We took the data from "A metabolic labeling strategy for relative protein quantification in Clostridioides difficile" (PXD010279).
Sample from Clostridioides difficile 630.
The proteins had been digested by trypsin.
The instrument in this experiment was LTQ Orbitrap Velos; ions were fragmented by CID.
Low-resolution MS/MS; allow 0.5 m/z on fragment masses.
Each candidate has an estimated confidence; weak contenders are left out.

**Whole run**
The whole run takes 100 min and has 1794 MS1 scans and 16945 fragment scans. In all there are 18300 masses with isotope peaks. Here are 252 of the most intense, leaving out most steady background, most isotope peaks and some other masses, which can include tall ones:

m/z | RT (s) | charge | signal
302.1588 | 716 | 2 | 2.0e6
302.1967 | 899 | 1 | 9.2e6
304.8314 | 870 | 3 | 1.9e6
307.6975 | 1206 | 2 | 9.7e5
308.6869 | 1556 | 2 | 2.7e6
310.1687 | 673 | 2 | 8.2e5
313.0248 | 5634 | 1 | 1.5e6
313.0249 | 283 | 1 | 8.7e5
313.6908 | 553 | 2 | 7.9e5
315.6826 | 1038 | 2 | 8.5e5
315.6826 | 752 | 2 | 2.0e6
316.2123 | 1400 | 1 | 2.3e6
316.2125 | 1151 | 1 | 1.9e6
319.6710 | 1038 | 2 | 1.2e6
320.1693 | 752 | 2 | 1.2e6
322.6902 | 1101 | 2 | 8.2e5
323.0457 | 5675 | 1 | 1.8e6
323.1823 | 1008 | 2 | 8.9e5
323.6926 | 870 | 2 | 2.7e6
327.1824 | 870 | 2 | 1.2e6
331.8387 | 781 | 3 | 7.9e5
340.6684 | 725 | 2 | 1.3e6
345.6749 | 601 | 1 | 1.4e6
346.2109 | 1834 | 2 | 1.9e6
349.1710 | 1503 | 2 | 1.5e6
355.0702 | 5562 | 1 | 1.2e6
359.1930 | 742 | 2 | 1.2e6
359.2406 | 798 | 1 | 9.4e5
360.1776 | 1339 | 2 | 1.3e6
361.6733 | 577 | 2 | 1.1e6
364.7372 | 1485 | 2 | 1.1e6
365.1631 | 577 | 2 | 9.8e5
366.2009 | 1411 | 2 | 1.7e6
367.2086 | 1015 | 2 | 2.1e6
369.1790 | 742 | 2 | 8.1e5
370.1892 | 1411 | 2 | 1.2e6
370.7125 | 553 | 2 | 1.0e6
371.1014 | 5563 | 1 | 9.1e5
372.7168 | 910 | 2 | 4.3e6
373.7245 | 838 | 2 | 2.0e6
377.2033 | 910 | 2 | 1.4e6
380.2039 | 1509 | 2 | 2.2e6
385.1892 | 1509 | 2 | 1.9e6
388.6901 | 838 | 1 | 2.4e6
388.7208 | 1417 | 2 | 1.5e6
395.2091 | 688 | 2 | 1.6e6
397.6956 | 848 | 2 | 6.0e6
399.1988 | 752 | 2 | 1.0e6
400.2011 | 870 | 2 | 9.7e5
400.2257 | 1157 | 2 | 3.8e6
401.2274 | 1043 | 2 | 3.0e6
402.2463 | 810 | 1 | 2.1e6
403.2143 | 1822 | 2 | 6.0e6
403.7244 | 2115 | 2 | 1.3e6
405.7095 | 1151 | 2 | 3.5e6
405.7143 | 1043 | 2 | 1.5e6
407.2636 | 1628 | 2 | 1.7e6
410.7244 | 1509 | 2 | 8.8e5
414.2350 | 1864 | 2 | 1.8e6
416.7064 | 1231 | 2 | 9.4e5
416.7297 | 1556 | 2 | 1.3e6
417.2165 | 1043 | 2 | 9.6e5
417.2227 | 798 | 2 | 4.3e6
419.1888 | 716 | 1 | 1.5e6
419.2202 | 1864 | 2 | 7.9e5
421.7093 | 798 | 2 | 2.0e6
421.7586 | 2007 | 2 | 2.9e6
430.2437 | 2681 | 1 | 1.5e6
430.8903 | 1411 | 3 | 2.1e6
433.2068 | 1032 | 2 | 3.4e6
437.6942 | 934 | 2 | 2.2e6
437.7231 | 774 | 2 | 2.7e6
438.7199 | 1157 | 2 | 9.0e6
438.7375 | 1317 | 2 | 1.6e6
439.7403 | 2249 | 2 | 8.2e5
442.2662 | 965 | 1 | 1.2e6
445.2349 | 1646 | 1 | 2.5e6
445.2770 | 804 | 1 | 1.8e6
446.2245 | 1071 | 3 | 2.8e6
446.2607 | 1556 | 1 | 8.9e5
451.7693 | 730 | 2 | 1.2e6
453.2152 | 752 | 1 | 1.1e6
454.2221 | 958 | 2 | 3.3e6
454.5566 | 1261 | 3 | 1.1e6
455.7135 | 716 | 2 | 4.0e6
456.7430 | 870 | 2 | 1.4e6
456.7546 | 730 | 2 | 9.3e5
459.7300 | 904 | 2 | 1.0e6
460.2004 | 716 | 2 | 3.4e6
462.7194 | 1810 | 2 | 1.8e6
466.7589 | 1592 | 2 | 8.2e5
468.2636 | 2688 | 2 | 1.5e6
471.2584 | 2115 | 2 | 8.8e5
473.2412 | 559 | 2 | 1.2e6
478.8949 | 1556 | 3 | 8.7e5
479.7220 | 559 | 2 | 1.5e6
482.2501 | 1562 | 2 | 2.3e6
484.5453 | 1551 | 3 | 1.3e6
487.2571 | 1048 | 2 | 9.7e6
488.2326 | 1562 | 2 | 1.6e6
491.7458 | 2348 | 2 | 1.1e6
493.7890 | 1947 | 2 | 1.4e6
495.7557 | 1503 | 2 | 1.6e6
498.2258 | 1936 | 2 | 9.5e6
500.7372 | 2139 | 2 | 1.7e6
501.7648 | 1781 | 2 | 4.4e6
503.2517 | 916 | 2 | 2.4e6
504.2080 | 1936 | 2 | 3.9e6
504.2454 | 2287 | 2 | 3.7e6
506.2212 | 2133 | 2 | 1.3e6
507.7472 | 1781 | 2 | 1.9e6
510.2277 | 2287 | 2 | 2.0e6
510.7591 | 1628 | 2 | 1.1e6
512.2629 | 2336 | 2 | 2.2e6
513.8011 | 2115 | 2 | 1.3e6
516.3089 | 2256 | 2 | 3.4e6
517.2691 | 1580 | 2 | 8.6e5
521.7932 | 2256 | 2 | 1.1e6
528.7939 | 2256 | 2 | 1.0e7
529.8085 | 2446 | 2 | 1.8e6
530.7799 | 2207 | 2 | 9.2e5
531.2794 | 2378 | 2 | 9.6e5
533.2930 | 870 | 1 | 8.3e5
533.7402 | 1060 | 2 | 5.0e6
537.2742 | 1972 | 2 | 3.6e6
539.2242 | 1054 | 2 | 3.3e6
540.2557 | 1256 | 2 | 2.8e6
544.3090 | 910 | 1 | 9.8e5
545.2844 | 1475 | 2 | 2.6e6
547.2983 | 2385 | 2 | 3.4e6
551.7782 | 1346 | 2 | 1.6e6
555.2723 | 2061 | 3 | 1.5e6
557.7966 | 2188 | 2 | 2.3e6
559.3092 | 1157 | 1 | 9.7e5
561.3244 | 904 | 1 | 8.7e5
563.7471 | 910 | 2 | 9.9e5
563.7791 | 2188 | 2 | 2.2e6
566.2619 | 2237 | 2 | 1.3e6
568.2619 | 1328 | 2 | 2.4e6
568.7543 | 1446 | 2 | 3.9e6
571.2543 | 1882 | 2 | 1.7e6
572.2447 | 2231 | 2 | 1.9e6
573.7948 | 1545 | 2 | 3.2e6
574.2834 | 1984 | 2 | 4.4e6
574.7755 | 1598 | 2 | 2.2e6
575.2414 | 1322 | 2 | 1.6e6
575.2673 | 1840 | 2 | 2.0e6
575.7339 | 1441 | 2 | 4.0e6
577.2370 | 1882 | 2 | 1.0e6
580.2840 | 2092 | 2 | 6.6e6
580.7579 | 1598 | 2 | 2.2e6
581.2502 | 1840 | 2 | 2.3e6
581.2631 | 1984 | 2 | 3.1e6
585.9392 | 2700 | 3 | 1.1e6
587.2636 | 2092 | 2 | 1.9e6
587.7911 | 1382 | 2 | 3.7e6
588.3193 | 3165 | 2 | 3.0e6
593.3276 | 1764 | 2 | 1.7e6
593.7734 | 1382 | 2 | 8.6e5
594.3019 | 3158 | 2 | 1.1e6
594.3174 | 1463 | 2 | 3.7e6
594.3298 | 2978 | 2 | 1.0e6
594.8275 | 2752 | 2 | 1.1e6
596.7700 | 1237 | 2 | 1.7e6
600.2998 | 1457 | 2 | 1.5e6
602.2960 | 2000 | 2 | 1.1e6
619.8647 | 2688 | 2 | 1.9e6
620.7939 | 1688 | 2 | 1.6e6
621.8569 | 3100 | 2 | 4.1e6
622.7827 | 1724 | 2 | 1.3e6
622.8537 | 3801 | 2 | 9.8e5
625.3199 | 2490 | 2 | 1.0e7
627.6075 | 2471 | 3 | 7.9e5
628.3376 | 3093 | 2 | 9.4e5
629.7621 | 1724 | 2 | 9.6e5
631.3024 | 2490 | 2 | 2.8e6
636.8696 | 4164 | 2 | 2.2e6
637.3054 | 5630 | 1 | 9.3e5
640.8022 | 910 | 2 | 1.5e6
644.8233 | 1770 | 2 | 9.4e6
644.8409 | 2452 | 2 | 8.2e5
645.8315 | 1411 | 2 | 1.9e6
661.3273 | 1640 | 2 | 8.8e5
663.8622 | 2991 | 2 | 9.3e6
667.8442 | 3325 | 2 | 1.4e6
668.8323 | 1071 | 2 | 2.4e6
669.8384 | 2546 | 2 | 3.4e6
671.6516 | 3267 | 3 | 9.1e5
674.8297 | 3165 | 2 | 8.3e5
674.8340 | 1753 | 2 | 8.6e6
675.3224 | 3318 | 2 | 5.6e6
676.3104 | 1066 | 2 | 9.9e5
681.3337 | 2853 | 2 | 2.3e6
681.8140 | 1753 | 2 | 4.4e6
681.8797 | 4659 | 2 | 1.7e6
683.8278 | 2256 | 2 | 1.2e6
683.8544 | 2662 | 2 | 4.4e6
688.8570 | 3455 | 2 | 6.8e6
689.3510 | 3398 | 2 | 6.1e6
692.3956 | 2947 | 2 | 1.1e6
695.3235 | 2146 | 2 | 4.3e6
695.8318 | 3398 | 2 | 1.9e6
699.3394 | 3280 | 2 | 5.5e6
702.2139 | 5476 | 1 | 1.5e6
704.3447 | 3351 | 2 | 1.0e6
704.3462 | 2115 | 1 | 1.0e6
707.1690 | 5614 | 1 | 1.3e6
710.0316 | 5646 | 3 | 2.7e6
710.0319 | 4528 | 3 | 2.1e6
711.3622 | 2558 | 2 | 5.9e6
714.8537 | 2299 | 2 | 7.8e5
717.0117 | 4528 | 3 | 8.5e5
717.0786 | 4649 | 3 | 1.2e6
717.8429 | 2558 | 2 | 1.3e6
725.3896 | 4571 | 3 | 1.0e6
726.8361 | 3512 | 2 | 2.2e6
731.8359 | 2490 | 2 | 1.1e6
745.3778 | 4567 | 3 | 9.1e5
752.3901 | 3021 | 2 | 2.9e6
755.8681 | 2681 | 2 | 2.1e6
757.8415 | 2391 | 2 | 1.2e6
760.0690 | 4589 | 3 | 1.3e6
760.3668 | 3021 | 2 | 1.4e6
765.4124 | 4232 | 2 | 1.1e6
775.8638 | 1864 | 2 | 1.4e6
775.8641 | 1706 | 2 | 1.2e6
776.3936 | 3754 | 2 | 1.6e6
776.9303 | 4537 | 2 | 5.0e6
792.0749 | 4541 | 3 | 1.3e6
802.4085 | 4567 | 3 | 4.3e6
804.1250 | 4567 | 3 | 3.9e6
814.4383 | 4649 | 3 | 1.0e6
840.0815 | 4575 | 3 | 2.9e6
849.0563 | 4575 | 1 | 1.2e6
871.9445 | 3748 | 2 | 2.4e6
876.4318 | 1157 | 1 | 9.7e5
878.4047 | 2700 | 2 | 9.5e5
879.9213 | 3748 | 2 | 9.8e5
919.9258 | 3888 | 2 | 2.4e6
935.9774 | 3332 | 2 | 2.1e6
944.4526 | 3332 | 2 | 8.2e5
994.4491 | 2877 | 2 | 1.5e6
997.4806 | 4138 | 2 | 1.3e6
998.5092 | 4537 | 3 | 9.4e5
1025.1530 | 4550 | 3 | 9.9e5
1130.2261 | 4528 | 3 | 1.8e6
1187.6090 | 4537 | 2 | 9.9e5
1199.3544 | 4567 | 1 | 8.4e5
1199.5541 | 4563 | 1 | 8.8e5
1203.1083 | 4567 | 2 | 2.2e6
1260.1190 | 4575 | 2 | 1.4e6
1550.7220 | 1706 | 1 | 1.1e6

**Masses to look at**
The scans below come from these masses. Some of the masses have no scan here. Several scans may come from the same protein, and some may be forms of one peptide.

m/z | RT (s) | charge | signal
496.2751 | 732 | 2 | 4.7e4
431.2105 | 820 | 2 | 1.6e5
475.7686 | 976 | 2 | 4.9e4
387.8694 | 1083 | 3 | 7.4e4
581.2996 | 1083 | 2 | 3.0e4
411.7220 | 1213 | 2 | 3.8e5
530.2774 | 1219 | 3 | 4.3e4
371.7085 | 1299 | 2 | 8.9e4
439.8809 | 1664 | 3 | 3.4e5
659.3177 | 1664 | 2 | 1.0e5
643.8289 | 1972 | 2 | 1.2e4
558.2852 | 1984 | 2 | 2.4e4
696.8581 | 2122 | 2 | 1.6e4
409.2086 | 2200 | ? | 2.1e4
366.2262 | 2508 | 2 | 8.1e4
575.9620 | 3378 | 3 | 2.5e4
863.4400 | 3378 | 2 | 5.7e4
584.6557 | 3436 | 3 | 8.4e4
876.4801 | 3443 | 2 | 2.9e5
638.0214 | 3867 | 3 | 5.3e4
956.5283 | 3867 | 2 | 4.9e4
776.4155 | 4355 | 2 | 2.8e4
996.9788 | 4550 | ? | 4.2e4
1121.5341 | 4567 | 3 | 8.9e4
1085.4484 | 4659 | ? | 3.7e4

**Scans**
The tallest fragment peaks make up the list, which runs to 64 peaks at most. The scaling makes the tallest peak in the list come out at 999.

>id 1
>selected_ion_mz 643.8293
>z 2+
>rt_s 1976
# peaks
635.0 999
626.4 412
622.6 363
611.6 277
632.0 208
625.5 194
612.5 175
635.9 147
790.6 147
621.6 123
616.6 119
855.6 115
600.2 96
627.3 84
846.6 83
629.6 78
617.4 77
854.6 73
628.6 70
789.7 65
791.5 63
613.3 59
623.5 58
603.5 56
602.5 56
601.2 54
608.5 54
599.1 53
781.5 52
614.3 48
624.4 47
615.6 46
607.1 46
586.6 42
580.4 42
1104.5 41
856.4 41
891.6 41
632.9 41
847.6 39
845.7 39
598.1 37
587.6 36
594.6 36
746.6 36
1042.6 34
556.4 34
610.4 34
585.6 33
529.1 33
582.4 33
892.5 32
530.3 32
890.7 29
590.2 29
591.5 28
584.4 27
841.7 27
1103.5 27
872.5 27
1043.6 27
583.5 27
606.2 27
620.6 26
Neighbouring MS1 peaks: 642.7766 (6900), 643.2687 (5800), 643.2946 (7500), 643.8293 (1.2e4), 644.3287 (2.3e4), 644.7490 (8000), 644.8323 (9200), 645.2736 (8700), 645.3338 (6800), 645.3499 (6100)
Leading candidate: no reliable match

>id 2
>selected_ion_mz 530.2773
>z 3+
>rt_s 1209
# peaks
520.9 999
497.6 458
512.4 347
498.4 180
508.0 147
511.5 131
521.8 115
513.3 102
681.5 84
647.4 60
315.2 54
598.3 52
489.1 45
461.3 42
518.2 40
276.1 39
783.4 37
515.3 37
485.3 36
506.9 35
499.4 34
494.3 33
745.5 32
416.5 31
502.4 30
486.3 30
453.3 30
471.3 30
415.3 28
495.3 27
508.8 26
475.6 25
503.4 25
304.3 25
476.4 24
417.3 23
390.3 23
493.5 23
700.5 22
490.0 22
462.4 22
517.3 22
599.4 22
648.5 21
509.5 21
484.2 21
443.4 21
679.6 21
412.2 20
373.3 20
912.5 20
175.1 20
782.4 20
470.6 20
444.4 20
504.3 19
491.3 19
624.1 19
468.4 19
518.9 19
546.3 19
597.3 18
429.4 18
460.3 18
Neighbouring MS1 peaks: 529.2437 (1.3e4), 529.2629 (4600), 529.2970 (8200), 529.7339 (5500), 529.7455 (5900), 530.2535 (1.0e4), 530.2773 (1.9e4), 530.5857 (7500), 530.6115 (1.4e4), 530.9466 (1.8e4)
Leading candidate: unknown

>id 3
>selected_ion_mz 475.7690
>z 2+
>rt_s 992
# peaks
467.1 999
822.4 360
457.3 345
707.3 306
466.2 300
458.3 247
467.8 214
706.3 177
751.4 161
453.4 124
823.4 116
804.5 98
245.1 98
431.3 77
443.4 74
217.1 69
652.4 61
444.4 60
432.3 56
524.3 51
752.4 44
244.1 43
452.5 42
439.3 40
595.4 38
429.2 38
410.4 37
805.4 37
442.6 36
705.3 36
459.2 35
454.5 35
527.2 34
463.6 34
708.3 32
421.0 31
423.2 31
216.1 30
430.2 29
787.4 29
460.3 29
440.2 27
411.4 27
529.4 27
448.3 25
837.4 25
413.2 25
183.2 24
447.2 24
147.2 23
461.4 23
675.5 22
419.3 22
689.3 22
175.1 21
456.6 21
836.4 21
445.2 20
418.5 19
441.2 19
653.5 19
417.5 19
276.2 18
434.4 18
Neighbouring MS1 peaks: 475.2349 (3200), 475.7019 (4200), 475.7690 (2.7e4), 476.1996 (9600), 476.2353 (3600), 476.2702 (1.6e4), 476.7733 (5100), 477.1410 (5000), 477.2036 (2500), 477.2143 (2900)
Leading candidate: KAVQTFEK
Chance of being right: 99%
From: Polyribonucleotide nucleotidyltransferase (pnp, Q18BI4)
Ion assignments: 147.2 [y(1)]; 276.2 [y(2)]; 423.2 [y(3)]; 524.3 [y(4)]; 652.4 [y(5)]; 751.4 [y(6)]; 822.4 [y(7)]; 675.5 [b(6)]; 804.5 [b(7)]; 183.2 [b(2)-NH3]; 410.4 [b(4)-NH3]; 787.4 [b(7)-NH3]; 467.1 [parent-H2O^2+]; 653.5 [y(5) iso1]; 752.4 [y(6) iso1]; 823.4 [y(7) iso1]

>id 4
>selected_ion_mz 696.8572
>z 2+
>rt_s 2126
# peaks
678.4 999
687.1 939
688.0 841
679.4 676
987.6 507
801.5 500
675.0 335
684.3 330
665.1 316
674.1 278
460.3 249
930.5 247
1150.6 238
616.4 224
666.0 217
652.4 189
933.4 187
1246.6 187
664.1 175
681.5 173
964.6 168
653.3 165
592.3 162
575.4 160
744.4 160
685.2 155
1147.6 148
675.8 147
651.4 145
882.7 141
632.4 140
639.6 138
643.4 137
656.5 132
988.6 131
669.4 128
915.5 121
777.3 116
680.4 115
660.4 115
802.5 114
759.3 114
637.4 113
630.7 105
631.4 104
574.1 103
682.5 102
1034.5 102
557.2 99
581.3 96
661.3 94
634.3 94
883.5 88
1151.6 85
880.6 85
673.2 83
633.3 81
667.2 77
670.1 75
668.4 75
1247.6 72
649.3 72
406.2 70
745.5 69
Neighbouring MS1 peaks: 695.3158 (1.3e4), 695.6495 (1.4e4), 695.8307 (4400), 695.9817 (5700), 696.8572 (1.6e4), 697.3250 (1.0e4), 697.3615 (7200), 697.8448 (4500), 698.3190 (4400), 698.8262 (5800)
Leading candidate: GGQYGEGGAGVTIVK
Chance of being right: 99%
From: Endonuclease MutS2 (mutS2, Q189Q3)
Ion assignments: 460.3 [y(4)]; 616.4 [y(6)]; 744.4 [y(8)]; 801.5 [y(9)]; 930.5 [y(10)]; 987.6 [y(11)]; 1150.6 [y(12)]; 406.2 [b(4)]; 592.3 [b(6)]; 649.3 [b(7)]; 777.3 [b(9)]; 933.4 [b(11)]; 1034.5 [b(12)]; 1147.6 [b(13)]; 1246.6 [b(14)]; 759.3 [b(9)-H2O]; 915.5 [b(11)-H2O]; 745.5 [y(8) iso1]; 802.5 [y(9) iso1]; 988.6 [y(11) iso1]; 1151.6 [y(12) iso1]; 1247.6 [b(14) iso1]

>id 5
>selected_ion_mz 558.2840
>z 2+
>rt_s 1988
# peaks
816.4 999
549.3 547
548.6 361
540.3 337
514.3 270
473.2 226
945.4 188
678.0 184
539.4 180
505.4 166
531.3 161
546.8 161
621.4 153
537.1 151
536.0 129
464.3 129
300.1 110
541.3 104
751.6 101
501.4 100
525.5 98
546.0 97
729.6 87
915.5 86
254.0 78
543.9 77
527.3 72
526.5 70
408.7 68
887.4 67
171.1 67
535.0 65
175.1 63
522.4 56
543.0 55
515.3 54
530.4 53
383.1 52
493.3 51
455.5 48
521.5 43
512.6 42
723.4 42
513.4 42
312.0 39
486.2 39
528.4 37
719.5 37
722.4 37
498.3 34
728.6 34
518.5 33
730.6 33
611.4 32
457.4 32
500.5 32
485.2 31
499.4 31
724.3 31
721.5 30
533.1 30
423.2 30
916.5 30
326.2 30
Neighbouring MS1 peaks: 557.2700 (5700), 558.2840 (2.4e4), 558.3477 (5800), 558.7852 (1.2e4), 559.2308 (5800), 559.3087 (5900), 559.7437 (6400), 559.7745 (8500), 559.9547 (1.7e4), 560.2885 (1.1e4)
Leading candidate: GIEPTLNEDK
Chance of being right: 95%
From: Endonuclease MutS2 (mutS2, Q189Q3)
Ion assignments: 505.4 [y(4)]; 719.5 [y(6)]; 816.4 [y(7)]; 945.4 [y(8)]; 473.2 [y(8)^2+]; 171.1 [b(2)]; 300.1 [b(3)]; 498.3 [b(5)]; 611.4 [b(6)]; 464.3 [y(8)-H2O^2+]; 549.3 [parent-H2O^2+]

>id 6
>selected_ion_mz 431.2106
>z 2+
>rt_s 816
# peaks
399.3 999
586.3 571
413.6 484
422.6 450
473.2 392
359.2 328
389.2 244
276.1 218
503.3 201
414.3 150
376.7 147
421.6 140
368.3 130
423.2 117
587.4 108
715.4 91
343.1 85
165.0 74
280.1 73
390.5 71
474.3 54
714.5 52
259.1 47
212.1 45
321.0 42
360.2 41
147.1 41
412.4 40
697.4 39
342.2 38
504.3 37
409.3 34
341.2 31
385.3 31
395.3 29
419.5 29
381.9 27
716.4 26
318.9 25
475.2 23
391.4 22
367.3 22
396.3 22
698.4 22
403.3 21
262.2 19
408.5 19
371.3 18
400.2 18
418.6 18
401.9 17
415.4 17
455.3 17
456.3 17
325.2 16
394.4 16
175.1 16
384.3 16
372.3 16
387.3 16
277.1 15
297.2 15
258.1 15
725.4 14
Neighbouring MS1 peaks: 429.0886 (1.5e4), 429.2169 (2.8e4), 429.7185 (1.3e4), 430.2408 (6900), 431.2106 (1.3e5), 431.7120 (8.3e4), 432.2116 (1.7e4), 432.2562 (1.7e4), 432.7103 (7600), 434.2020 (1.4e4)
Leading candidate: M[Oxidation]QINPDK
Chance of being right: 99%
From: Polyribonucleotide nucleotidyltransferase (pnp, Q18BI4)
Ion assignments: 147.1 [y(1)]; 359.2 [y(3)]; 473.2 [y(4)]; 586.3 [y(5)]; 714.5 [y(6)]; 276.1 [b(2)]; 389.2 [b(3)]; 503.3 [b(4)]; 715.4 [b(6)]; 341.2 [y(3)-H2O]; 342.2 [y(3)-NH3]; 259.1 [b(2)-NH3]; 422.6 [parent-H2O^2+]; 360.2 [y(3) iso1]; 474.3 [y(4) iso1]; 504.3 [b(4) iso1]; 587.4 [y(5) iso1]; 716.4 [b(6) iso1]

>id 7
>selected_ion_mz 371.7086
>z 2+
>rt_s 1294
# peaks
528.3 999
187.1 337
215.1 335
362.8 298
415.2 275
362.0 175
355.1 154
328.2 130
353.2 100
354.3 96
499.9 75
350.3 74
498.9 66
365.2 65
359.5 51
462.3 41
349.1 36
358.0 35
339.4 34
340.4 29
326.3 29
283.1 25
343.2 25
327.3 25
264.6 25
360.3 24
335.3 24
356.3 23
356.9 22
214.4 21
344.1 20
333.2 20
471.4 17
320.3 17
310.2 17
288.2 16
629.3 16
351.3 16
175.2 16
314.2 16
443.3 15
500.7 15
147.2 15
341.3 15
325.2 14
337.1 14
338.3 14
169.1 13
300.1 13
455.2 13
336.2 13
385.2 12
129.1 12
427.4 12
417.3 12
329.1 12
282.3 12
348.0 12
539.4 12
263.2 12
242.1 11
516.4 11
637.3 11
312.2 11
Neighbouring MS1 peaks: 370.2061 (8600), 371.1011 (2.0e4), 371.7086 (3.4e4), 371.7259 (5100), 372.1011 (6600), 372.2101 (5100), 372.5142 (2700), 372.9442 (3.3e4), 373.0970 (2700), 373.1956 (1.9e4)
Leading candidate: DVIGPGGK
Chance of being right: 90%
From: Polyribonucleotide nucleotidyltransferase (pnp, Q18BI4)
Ion assignments: 415.2 [y(5)]; 528.3 [y(6)]; 215.1 [b(2)]; 328.2 [b(3)]; 187.1 [a(2)]; 362.8 [parent-H2O^2+]

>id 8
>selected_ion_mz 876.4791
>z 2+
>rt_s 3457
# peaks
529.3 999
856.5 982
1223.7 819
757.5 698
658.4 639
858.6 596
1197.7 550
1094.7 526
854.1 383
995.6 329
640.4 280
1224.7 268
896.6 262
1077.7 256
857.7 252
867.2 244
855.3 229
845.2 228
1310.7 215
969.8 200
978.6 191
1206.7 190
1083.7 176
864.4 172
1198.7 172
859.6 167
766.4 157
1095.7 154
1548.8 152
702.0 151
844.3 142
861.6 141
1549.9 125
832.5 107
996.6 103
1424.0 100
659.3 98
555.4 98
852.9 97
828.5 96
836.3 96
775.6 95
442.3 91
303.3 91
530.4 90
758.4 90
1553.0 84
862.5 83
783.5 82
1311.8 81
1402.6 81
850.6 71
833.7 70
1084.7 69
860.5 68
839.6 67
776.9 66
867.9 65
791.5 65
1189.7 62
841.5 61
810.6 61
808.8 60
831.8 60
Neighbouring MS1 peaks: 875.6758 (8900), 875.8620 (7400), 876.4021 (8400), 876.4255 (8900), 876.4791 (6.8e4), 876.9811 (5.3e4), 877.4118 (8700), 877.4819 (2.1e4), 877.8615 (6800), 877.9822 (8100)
Leading candidate: AQELINNIVVEPEVGK
Chance of being right: 99%
From: Polyribonucleotide nucleotidyltransferase (pnp, Q18BI4)
Ion assignments: 303.3 [y(3)]; 529.3 [y(5)]; 658.4 [y(6)]; 757.5 [y(7)]; 856.5 [y(8)]; 969.8 [y(9)]; 1083.7 [y(10)]; 1197.7 [y(11)]; 1310.7 [y(12)]; 1424.0 [y(13)]; 1553.0 [y(14)]; 776.9 [y(14)^2+]; 442.3 [b(4)]; 555.4 [b(5)]; 783.5 [b(7)]; 896.6 [b(8)]; 995.6 [b(9)]; 1094.7 [b(10)]; 1223.7 [b(11)]; 1548.8 [b(14)]; 640.4 [y(6)-H2O]; 839.6 [y(8)-NH3]; 766.4 [b(7)-NH3]; 978.6 [b(9)-NH3]; 1077.7 [b(10)-NH3]; 1206.7 [b(11)-NH3]; 530.4 [y(5) iso1]; 659.3 [y(6) iso1]; 758.4 [y(7) iso1]; 857.7 [y(8) iso1]; 996.6 [b(9) iso1]; 1084.7 [y(10) iso1]; 1095.7 [b(10) iso1]; 1198.7 [y(11) iso1]; 1224.7 [b(11) iso1]; 1311.8 [y(12) iso1]; 1549.9 [b(14) iso1]

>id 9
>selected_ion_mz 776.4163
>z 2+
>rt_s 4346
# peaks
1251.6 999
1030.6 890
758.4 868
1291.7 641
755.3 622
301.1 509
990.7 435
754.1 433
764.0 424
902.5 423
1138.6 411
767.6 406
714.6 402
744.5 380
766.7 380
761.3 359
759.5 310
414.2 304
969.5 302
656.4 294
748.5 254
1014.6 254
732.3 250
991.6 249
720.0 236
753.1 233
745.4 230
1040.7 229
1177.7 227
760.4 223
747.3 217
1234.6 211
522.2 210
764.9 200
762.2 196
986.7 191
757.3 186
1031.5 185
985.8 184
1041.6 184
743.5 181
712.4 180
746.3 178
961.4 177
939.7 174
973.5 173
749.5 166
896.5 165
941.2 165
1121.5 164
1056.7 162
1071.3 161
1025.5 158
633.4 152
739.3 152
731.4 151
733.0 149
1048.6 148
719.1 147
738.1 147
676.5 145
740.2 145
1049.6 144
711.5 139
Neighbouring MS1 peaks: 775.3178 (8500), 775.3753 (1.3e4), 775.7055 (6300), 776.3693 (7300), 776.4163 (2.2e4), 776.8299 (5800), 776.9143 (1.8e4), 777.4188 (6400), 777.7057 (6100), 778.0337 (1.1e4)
Leading candidate: IM[Oxidation]NFGAFVEILPGK
Chance of being right: 99%
From: Polyribonucleotide nucleotidyltransferase (pnp, Q18BI4)
Ion assignments: 301.1 [y(3)]; 414.2 [y(4)]; 656.4 [y(6)]; 755.3 [y(7)]; 902.5 [y(8)]; 973.5 [y(9)]; 1030.6 [y(10)]; 1177.7 [y(11)]; 1291.7 [y(12)]; 720.0 [y(13)^2+]; 522.2 [b(4)]; 896.5 [b(8)]; 1025.5 [b(9)]; 1138.6 [b(10)]; 1251.6 [b(11)]; 1121.5 [b(10)-NH3]; 1234.6 [b(11)-NH3]; 767.6 [parent-H2O^2+]; 1031.5 [y(10) iso1]

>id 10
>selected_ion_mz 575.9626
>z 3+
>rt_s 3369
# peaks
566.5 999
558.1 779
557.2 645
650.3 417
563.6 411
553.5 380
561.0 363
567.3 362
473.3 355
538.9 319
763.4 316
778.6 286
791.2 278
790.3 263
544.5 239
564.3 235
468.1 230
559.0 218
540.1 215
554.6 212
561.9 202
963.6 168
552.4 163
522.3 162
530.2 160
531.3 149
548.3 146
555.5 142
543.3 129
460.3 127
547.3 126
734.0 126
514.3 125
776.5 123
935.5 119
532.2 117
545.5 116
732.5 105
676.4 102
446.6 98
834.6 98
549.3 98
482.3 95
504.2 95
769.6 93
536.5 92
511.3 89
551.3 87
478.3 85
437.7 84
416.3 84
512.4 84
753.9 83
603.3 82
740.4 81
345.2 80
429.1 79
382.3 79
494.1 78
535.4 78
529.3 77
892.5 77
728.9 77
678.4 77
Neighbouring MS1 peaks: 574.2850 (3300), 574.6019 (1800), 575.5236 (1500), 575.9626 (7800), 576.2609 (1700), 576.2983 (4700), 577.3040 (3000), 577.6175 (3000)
Leading candidate: VAGTEYGITAIQM[Oxidation]DIK
Chance of being right: 99%
From: Polyribonucleotide nucleotidyltransferase (pnp, Q18BI4)
Ion assignments: 522.3 [y(4)]; 650.3 [y(5)]; 763.4 [y(6)]; 382.3 [y(6)^2+]; 834.6 [y(7)]; 935.5 [y(8)]; 553.5 [y(10)^2+]; 778.6 [y(14)^2+]; 678.4 [b(7)]; 892.5 [b(9)]; 963.6 [b(10)]; 482.3 [b(10)^2+]; 538.9 [b(11)^2+]; 676.4 [b(13)^2+]; 734.0 [b(14)^2+]; 504.2 [y(4)-H2O]; 473.3 [b(10)-H2O^2+]; 603.3 [b(6)-H2O or b(12)^2+]

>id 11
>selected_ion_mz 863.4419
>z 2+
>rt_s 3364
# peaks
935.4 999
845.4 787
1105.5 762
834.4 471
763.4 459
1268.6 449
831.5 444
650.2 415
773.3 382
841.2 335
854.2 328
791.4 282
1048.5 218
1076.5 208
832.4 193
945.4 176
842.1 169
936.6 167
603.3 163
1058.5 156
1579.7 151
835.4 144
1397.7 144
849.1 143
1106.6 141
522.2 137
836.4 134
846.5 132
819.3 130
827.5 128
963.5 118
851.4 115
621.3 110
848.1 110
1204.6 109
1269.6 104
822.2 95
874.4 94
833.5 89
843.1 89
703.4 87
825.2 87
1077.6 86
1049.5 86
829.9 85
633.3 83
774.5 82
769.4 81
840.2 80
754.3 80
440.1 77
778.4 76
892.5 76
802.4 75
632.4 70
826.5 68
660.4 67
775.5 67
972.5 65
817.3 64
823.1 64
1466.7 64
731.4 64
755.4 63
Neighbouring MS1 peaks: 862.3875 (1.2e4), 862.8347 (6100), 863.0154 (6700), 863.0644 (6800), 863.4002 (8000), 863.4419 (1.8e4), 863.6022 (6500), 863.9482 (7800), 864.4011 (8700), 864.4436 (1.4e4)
Same neutral mass as scan 10, at another charge and at about the same time. The peaks in common include that scan's b(9), b(10), y(4), y(5), y(6), y(7), y(8) and y(14)^2+.
Leading candidate: VAGTEYGITAIQM[Oxidation]DIK
Chance of being right: 99%
From: Polyribonucleotide nucleotidyltransferase (pnp, Q18BI4)
Ion assignments: 522.2 [y(4)]; 650.2 [y(5)]; 763.4 [y(6)]; 834.4 [y(7)]; 935.4 [y(8)]; 1048.5 [y(9)]; 1105.5 [y(10)]; 1268.6 [y(11)]; 1397.7 [y(12)]; 778.4 [y(14)^2+]; 621.3 [b(6)]; 791.4 [b(8)]; 892.5 [b(9)]; 963.5 [b(10)]; 1076.5 [b(11)]; 1204.6 [b(12)]; 1466.7 [b(14)]; 1579.7 [b(15)]; 632.4 [y(5)-H2O]; 633.3 [y(5)-NH3]; 817.3 [y(7)-NH3]; 440.1 [b(5)-H2O]; 603.3 [b(6)-H2O]; 660.4 [b(7)-H2O]; 773.3 [b(8)-H2O]; 874.4 [b(9)-H2O]; 945.4 [b(10)-H2O]; 1058.5 [b(11)-H2O]; 854.2 [parent-H2O^2+]; 835.4 [y(7) iso1]; 936.6 [y(8) iso1]; 1049.5 [y(9) iso1]; 1077.6 [b(11) iso1]; 1106.6 [y(10) iso1]; 1269.6 [y(11) iso1]

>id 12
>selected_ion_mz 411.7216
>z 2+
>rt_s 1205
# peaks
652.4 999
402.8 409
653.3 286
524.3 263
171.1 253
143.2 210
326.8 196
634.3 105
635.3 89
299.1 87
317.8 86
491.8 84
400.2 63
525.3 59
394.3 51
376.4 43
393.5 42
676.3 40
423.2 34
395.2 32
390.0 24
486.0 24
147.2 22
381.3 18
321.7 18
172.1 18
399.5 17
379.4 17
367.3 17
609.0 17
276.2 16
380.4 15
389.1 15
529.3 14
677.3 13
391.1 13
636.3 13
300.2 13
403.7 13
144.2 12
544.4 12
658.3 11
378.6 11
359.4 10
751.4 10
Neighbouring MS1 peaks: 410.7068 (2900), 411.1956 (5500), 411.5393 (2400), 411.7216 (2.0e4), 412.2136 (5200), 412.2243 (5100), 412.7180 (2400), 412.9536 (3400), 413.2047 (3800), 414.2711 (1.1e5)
Relative to scan 3, this peptide measures about 128.09 Da lighter. Shared peaks include that scan's y(1), y(3), y(4) and y(5). Shifted by that mass: scan 3's b(7) to 676.3 (b(6) here).
Leading candidate: AVQTFEK
Chance of being right: 99%
From: Polyribonucleotide nucleotidyltransferase (pnp, Q18BI4)
Ion assignments: 147.2 [y(1)]; 423.2 [y(3)]; 524.3 [y(4)]; 652.4 [y(5)]; 326.8 [y(5)^2+]; 376.4 [y(6)^2+]; 171.1 [b(2)]; 299.1 [b(3)]; 400.2 [b(4)]; 676.3 [b(6)]; 634.3 [y(5)-H2O]; 317.8 [y(5)-H2O^2+]; 143.2 [a(2)]; 402.8 [parent-H2O^2+]; 525.3 [y(4) iso1]; 653.3 [y(5) iso1]; 677.3 [b(6) iso1]

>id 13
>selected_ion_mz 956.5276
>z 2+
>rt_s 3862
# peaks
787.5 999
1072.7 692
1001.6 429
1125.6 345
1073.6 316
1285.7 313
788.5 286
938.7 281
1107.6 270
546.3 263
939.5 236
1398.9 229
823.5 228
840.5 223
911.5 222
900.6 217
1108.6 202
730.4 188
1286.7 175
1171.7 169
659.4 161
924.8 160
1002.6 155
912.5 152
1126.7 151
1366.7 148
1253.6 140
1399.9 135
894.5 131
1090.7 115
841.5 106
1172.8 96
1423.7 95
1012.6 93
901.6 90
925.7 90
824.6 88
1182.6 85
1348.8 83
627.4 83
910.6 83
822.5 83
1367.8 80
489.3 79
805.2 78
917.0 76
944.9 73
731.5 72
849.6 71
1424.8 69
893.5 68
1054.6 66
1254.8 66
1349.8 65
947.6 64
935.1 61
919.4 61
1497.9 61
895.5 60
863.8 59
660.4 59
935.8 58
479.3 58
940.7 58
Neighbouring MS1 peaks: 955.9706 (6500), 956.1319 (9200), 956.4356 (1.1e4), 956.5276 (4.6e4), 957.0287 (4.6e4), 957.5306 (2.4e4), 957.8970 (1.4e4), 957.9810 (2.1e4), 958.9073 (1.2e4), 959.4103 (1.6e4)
Leading candidate: GQTQVLNVATLGALGDVQK
Chance of being right: 99%
From: Polyribonucleotide nucleotidyltransferase (pnp, Q18BI4)
Ion assignments: 489.3 [y(4)]; 546.3 [y(5)]; 659.4 [y(6)]; 730.4 [y(7)]; 787.5 [y(8)]; 900.6 [y(9)]; 1001.6 [y(10)]; 1072.7 [y(11)]; 1171.7 [y(12)]; 1285.7 [y(13)]; 1398.9 [y(14)]; 1497.9 [y(15)]; 627.4 [b(6)]; 840.5 [b(8)]; 911.5 [b(9)]; 1012.6 [b(10)]; 1125.6 [b(11)]; 1182.6 [b(12)]; 1253.6 [b(13)]; 1366.7 [b(14)]; 1423.7 [b(15)]; 1054.6 [y(11)-H2O]; 822.5 [b(8)-H2O]; 823.5 [b(8)-NH3]; 893.5 [b(9)-H2O]; 894.5 [b(9)-NH3]; 1107.6 [b(11)-H2O]; 1348.8 [b(14)-H2O]; 947.6 [parent-H2O^2+]; 660.4 [y(6) iso1]; 731.5 [y(7) iso1]; 788.5 [y(8) iso1]; 824.6 [b(8)-NH3 iso1]; 841.5 [b(8) iso1]; 895.5 [b(9)-NH3 iso1]; 901.6 [y(9) iso1]; 912.5 [b(9) iso1]; 1002.6 [y(10) iso1]; 1073.6 [y(11) iso1]; 1126.7 [b(11) iso1]; 1172.8 [y(12) iso1]; 1286.7 [y(13) iso1]; 1367.8 [b(14) iso1]; 1399.9 [y(14) iso1]; 1424.8 [b(15) iso1]

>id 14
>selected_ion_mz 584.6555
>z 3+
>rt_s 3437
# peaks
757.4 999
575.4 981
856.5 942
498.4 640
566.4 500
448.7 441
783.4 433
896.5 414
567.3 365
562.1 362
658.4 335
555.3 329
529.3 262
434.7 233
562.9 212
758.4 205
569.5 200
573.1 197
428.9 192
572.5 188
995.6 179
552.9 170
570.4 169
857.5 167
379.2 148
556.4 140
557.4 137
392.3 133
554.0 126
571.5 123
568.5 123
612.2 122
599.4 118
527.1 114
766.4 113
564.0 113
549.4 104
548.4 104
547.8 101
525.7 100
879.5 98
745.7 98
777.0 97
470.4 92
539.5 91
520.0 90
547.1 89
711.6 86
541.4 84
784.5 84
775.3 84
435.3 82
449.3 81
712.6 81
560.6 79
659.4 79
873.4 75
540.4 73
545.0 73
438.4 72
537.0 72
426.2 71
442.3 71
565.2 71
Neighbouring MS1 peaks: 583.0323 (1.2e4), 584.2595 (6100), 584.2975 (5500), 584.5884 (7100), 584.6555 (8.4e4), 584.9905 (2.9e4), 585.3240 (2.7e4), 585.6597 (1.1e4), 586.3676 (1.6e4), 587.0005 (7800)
The same neutral mass as scan 8, in a different charge state and at about the same time. Recurring here: that scan's b(7), b(8), b(9), y(5), y(6), y(7), y(8) and y(14)^2+.
Leading candidate: AQELINNIVVEPEVGK
Chance of being right: 99%
From: Polyribonucleotide nucleotidyltransferase (pnp, Q18BI4)
Ion assignments: 529.3 [y(5)]; 658.4 [y(6)]; 757.4 [y(7)]; 379.2 [y(7)^2+]; 856.5 [y(8)]; 428.9 [y(8)^2+]; 599.4 [y(11)^2+]; 777.0 [y(14)^2+]; 442.3 [b(4)]; 555.3 [b(5)]; 783.4 [b(7)]; 896.5 [b(8)]; 448.7 [b(8)^2+]; 995.6 [b(9)]; 498.4 [b(9)^2+]; 547.8 [b(10)^2+]; 556.4 [b(5) iso1]; 659.4 [y(6) iso1]; 758.4 [y(7) iso1]; 784.5 [b(7) iso1]; 857.5 [y(8) iso1]

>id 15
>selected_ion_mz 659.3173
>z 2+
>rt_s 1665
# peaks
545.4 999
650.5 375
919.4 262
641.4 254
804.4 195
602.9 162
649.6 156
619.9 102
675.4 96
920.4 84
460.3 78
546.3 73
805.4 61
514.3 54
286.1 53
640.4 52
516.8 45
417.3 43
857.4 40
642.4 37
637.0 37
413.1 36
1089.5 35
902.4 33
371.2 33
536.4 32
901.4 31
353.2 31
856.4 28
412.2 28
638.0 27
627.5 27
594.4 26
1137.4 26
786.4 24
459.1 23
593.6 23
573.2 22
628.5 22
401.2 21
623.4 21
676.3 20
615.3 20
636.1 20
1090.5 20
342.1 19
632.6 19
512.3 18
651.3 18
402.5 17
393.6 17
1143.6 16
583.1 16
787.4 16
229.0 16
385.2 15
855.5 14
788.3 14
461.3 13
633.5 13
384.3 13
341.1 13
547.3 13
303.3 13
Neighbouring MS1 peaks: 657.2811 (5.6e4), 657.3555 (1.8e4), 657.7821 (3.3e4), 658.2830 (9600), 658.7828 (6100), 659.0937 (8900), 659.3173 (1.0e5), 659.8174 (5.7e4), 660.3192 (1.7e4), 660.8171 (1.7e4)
Leading candidate: LDGLDEEENKR
Chance of being right: 99%
From: Polyribonucleotide nucleotidyltransferase (pnp, Q18BI4)
Ion assignments: 417.3 [y(3)]; 546.3 [y(4)]; 675.4 [y(5)]; 804.4 [y(6)]; 919.4 [y(7)]; 460.3 [y(7)^2+]; 516.8 [y(8)^2+]; 1089.5 [y(9)]; 545.4 [y(9)^2+]; 602.9 [y(10)^2+]; 286.1 [b(3)]; 514.3 [b(5)]; 786.4 [y(6)-H2O]; 902.4 [y(7)-NH3]; 371.2 [a(4)]; 615.3 [a(6)]; 650.5 [parent-H2O^2+]; 547.3 [y(4) iso1]; 676.3 [y(5) iso1]; 805.4 [y(6) iso1]; 920.4 [y(7) iso1]; 1090.5 [y(9) iso1]

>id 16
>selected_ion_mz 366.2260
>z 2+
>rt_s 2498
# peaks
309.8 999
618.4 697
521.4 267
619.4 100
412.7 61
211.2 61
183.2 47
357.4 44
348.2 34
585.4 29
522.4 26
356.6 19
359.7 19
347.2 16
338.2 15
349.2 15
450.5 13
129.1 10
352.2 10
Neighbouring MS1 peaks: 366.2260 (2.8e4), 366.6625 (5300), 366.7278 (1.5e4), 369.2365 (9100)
Leading candidate: IPGGFLK
Chance of being right: 70%
From: Polyribonucleotide nucleotidyltransferase (pnp, Q18BI4), if the peptide is right
Ion assignments: 521.4 [y(5)]; 618.4 [y(6)]; 309.8 [y(6)^2+]; 211.2 [b(2)]; 585.4 [b(6)]; 183.2 [a(2)]; 357.4 [parent-H2O^2+]; 522.4 [y(5) iso1]; 619.4 [y(6) iso1]

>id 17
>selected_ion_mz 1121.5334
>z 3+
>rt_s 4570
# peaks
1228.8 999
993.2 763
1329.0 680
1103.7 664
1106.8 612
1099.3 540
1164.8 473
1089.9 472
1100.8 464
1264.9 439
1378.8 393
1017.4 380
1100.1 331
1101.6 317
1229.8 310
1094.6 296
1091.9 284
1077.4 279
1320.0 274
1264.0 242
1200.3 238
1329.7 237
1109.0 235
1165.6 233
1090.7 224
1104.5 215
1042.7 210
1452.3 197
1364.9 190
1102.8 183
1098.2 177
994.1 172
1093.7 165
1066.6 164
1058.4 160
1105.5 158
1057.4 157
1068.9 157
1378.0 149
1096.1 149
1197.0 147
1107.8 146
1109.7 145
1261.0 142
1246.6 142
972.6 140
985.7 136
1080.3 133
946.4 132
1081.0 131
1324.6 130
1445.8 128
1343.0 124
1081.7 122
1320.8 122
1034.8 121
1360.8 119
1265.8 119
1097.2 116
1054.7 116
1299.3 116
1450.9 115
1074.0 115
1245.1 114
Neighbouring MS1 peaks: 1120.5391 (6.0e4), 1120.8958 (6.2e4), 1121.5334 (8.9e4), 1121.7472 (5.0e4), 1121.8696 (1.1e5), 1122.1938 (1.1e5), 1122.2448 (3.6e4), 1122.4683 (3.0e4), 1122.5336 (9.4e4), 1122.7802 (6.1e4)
Leading candidate: EAIMM[Dioxidation]VEAGADEVPDEVM[Oxidation]LDAILFAHQEIK
Chance of being right: 20%
Also possible: EAIM[Dioxidation]MVEAGADEVPDEVM[Oxidation]LDAILFAHQEIK (confidence 15%)
The peaks do not settle the modification site.
From: Polyribonucleotide nucleotidyltransferase (pnp, Q18BI4), if the peptide is right
Ion assignments, assuming the first: 985.7 [y(8)]; 993.2 [y(17)^2+]; 1042.7 [y(18)^2+]; 1164.8 [y(20)^2+]; 1200.3 [y(21)^2+]; 1228.8 [y(22)^2+]; 1329.0 [y(24)^2+]; 946.4 [b(9)-H2O]; 1017.4 [y(27)^3+ or b(10)-H2O]

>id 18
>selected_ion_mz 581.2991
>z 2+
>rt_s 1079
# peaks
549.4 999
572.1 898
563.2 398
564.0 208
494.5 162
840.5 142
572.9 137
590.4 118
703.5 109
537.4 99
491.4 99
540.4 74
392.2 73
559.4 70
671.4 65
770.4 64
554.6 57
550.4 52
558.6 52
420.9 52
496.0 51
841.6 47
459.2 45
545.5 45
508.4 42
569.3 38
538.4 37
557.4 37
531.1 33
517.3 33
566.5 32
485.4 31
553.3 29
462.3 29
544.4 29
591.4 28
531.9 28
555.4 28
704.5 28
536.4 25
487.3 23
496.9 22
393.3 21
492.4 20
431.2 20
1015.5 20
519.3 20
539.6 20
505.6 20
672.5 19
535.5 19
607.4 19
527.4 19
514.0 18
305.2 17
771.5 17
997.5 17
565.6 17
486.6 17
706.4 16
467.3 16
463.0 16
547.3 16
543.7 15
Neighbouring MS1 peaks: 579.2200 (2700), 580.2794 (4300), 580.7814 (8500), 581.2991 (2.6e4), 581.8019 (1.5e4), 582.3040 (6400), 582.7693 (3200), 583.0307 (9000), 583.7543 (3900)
Leading candidate: SSM[Oxidation]HLVVSGTK
Chance of being right: 99%
From: Polyribonucleotide nucleotidyltransferase (pnp, Q18BI4)
Ion assignments: 392.2 [y(4)]; 491.4 [y(5)]; 590.4 [y(6)]; 703.5 [y(7)]; 840.5 [y(8)]; 494.5 [y(9)^2+]; 459.2 [b(4)]; 671.4 [b(6)]; 770.4 [b(7)]; 1015.5 [b(10)]; 431.2 [a(4)]; 572.1 [parent-H2O^2+]; 393.3 [y(4) iso1]; 492.4 [y(5) iso1]; 591.4 [y(6) iso1]; 672.5 [b(6) iso1]; 704.5 [y(7) iso1]; 771.5 [b(7) iso1]; 841.6 [y(8) iso1]

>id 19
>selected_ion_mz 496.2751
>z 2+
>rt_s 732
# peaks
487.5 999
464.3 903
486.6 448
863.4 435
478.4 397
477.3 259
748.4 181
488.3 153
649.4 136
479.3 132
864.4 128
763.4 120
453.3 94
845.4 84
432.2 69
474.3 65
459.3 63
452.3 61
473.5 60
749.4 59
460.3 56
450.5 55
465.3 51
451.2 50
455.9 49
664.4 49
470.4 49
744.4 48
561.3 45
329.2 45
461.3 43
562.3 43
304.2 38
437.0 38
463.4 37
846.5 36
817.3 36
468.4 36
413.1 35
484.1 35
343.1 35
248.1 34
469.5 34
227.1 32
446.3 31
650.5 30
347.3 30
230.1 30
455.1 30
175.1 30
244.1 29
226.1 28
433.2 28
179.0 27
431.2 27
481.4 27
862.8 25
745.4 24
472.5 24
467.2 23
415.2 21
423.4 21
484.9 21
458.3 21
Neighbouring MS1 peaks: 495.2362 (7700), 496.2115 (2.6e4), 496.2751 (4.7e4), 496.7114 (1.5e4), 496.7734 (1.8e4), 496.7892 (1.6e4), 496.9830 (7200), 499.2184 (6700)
Leading candidate: KDVSTNVTK
Chance of being right: 99%
From: Endonuclease MutS2 (mutS2, Q189Q3)
Ion assignments: 248.1 [y(2)]; 347.3 [y(3)]; 649.4 [y(6)]; 748.4 [y(7)]; 863.4 [y(8)]; 244.1 [b(2)]; 343.1 [b(3)]; 744.4 [b(7)]; 845.4 [b(8)]; 230.1 [y(2)-H2O]; 329.2 [y(3)-H2O]; 226.1 [b(2)-H2O]; 227.1 [b(2)-NH3]; 413.1 [b(4)-NH3]; 487.5 [parent-H2O^2+]; 650.5 [y(6) iso1]; 745.4 [b(7) iso1]; 749.4 [y(7) iso1]; 864.4 [y(8) iso1]

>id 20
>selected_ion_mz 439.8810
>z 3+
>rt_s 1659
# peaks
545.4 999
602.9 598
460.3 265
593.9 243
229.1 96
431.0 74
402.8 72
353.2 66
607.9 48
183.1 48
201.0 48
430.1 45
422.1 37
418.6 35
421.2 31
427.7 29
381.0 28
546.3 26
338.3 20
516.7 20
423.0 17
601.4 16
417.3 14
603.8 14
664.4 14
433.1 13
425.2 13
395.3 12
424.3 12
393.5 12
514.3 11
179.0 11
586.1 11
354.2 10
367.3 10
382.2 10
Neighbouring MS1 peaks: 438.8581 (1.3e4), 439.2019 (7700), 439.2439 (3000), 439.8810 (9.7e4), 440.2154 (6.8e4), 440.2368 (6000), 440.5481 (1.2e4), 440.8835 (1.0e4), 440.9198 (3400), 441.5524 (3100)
The same neutral mass as scan 15, in a different charge state and at about the same time. Shared peaks include that scan's y(7)^2+, y(9)^2+ and y(10)^2+.
Leading candidate: LDGLDEEENKR
Chance of being right: 99%
From: Polyribonucleotide nucleotidyltransferase (pnp, Q18BI4)
Ion assignments: 338.3 [y(5)^2+]; 402.8 [y(6)^2+]; 460.3 [y(7)^2+]; 545.4 [y(9)^2+]; 602.9 [y(10)^2+]; 229.1 [b(2)]; 593.9 [y(10)-H2O^2+]; 201.0 [a(2)]

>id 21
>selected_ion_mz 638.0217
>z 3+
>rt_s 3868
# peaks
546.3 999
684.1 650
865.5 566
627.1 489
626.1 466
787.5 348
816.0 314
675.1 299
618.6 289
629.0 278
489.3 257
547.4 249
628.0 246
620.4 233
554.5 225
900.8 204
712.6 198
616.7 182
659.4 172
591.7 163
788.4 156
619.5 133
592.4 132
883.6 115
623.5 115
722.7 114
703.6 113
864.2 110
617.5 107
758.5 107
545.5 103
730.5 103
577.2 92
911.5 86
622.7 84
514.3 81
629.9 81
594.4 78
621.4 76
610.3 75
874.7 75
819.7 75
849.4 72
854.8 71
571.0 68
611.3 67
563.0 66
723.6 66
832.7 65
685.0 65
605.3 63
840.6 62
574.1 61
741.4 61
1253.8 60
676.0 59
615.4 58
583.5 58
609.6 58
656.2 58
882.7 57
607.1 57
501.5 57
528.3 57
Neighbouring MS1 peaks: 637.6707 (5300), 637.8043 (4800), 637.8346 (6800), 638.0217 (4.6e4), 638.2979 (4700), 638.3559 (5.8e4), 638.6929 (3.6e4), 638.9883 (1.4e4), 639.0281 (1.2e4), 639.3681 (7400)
Same neutral mass as scan 13, in a different charge state and at about the same time. The peaks in common include that scan's b(8), b(9), b(13), y(4), y(5), y(6), y(7) and y(8).
Leading candidate: GQTQVLNVATLGALGDVQK
Chance of being right: 99%
From: Polyribonucleotide nucleotidyltransferase (pnp, Q18BI4)
Ion assignments: 489.3 [y(4)]; 546.3 [y(5)]; 659.4 [y(6)]; 730.5 [y(7)]; 787.5 [y(8)]; 501.5 [y(10)^2+]; 864.2 [y(17)^2+]; 514.3 [b(5)]; 741.4 [b(7)]; 840.6 [b(8)]; 911.5 [b(9)]; 591.7 [b(12)^2+]; 1253.8 [b(13)]; 627.1 [b(13)^2+]; 684.1 [b(14)^2+]; 712.6 [b(15)^2+]; 819.7 [b(17)^2+]; 883.6 [b(18)^2+]; 610.3 [b(6)-NH3]; 554.5 [b(11)-H2O^2+]; 618.6 [b(13)-H2O^2+]; 675.1 [b(14)-H2O^2+]; 703.6 [b(15)-H2O^2+]; 547.4 [y(5) iso1]; 788.4 [y(8) iso1]

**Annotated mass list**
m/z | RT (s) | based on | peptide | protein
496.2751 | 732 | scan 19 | KDVSTNVTK | mutS2
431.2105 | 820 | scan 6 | M[Oxidation]QINPDK | pnp
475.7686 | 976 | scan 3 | KAVQTFEK | pnp
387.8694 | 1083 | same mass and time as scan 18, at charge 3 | SSM[Oxidation]HLVVSGTK | pnp
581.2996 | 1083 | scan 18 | SSM[Oxidation]HLVVSGTK | pnp
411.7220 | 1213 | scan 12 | AVQTFEK | pnp
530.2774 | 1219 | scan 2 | unassigned | -
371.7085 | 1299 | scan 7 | DVIGPGGK | pnp
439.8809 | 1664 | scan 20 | LDGLDEEENKR | pnp
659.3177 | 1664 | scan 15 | LDGLDEEENKR | pnp
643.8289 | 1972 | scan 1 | unassigned | -
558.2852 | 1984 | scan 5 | GIEPTLNEDK | mutS2
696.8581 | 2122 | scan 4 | GGQYGEGGAGVTIVK | mutS2
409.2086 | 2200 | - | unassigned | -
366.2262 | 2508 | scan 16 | IPGGFLK (uncertain) | pnp, if the peptide is right
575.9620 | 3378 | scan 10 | VAGTEYGITAIQM[Oxidation]DIK | pnp
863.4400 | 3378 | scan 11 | VAGTEYGITAIQM[Oxidation]DIK | pnp
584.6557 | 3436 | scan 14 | AQELINNIVVEPEVGK | pnp
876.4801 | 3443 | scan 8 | AQELINNIVVEPEVGK | pnp
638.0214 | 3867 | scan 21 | GQTQVLNVATLGALGDVQK | pnp
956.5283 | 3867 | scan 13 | GQTQVLNVATLGALGDVQK | pnp
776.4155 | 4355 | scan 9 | IM[Oxidation]NFGAFVEILPGK | pnp
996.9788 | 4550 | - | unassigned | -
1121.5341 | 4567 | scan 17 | EAIMM[Dioxidation]VEAGADEVPDEVM[Oxidation]LDAILFAHQEIK (only a guess) | pnp, if the peptide is right
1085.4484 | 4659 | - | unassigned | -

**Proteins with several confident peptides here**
- Scans 3, 6, 7, 8, 9, 10, 11, 12, 13, 14, 15, 18, 20 and 21: 10 peptides of Polyribonucleotide nucleotidyltransferase (pnp, Q18BI4). These scans cover residues 173-183, 256-263, 348-377, 497-512, 560-566, 569-576, 610-625 and 634-647 of its 703 residues. Scans 16 and 17 may belong here too.
- Scans 4, 5 and 19: 3 peptides of Endonuclease MutS2 (mutS2, Q189Q3). These scans cover residues 291-300, 692-700 and 776-790 of its 792 residues.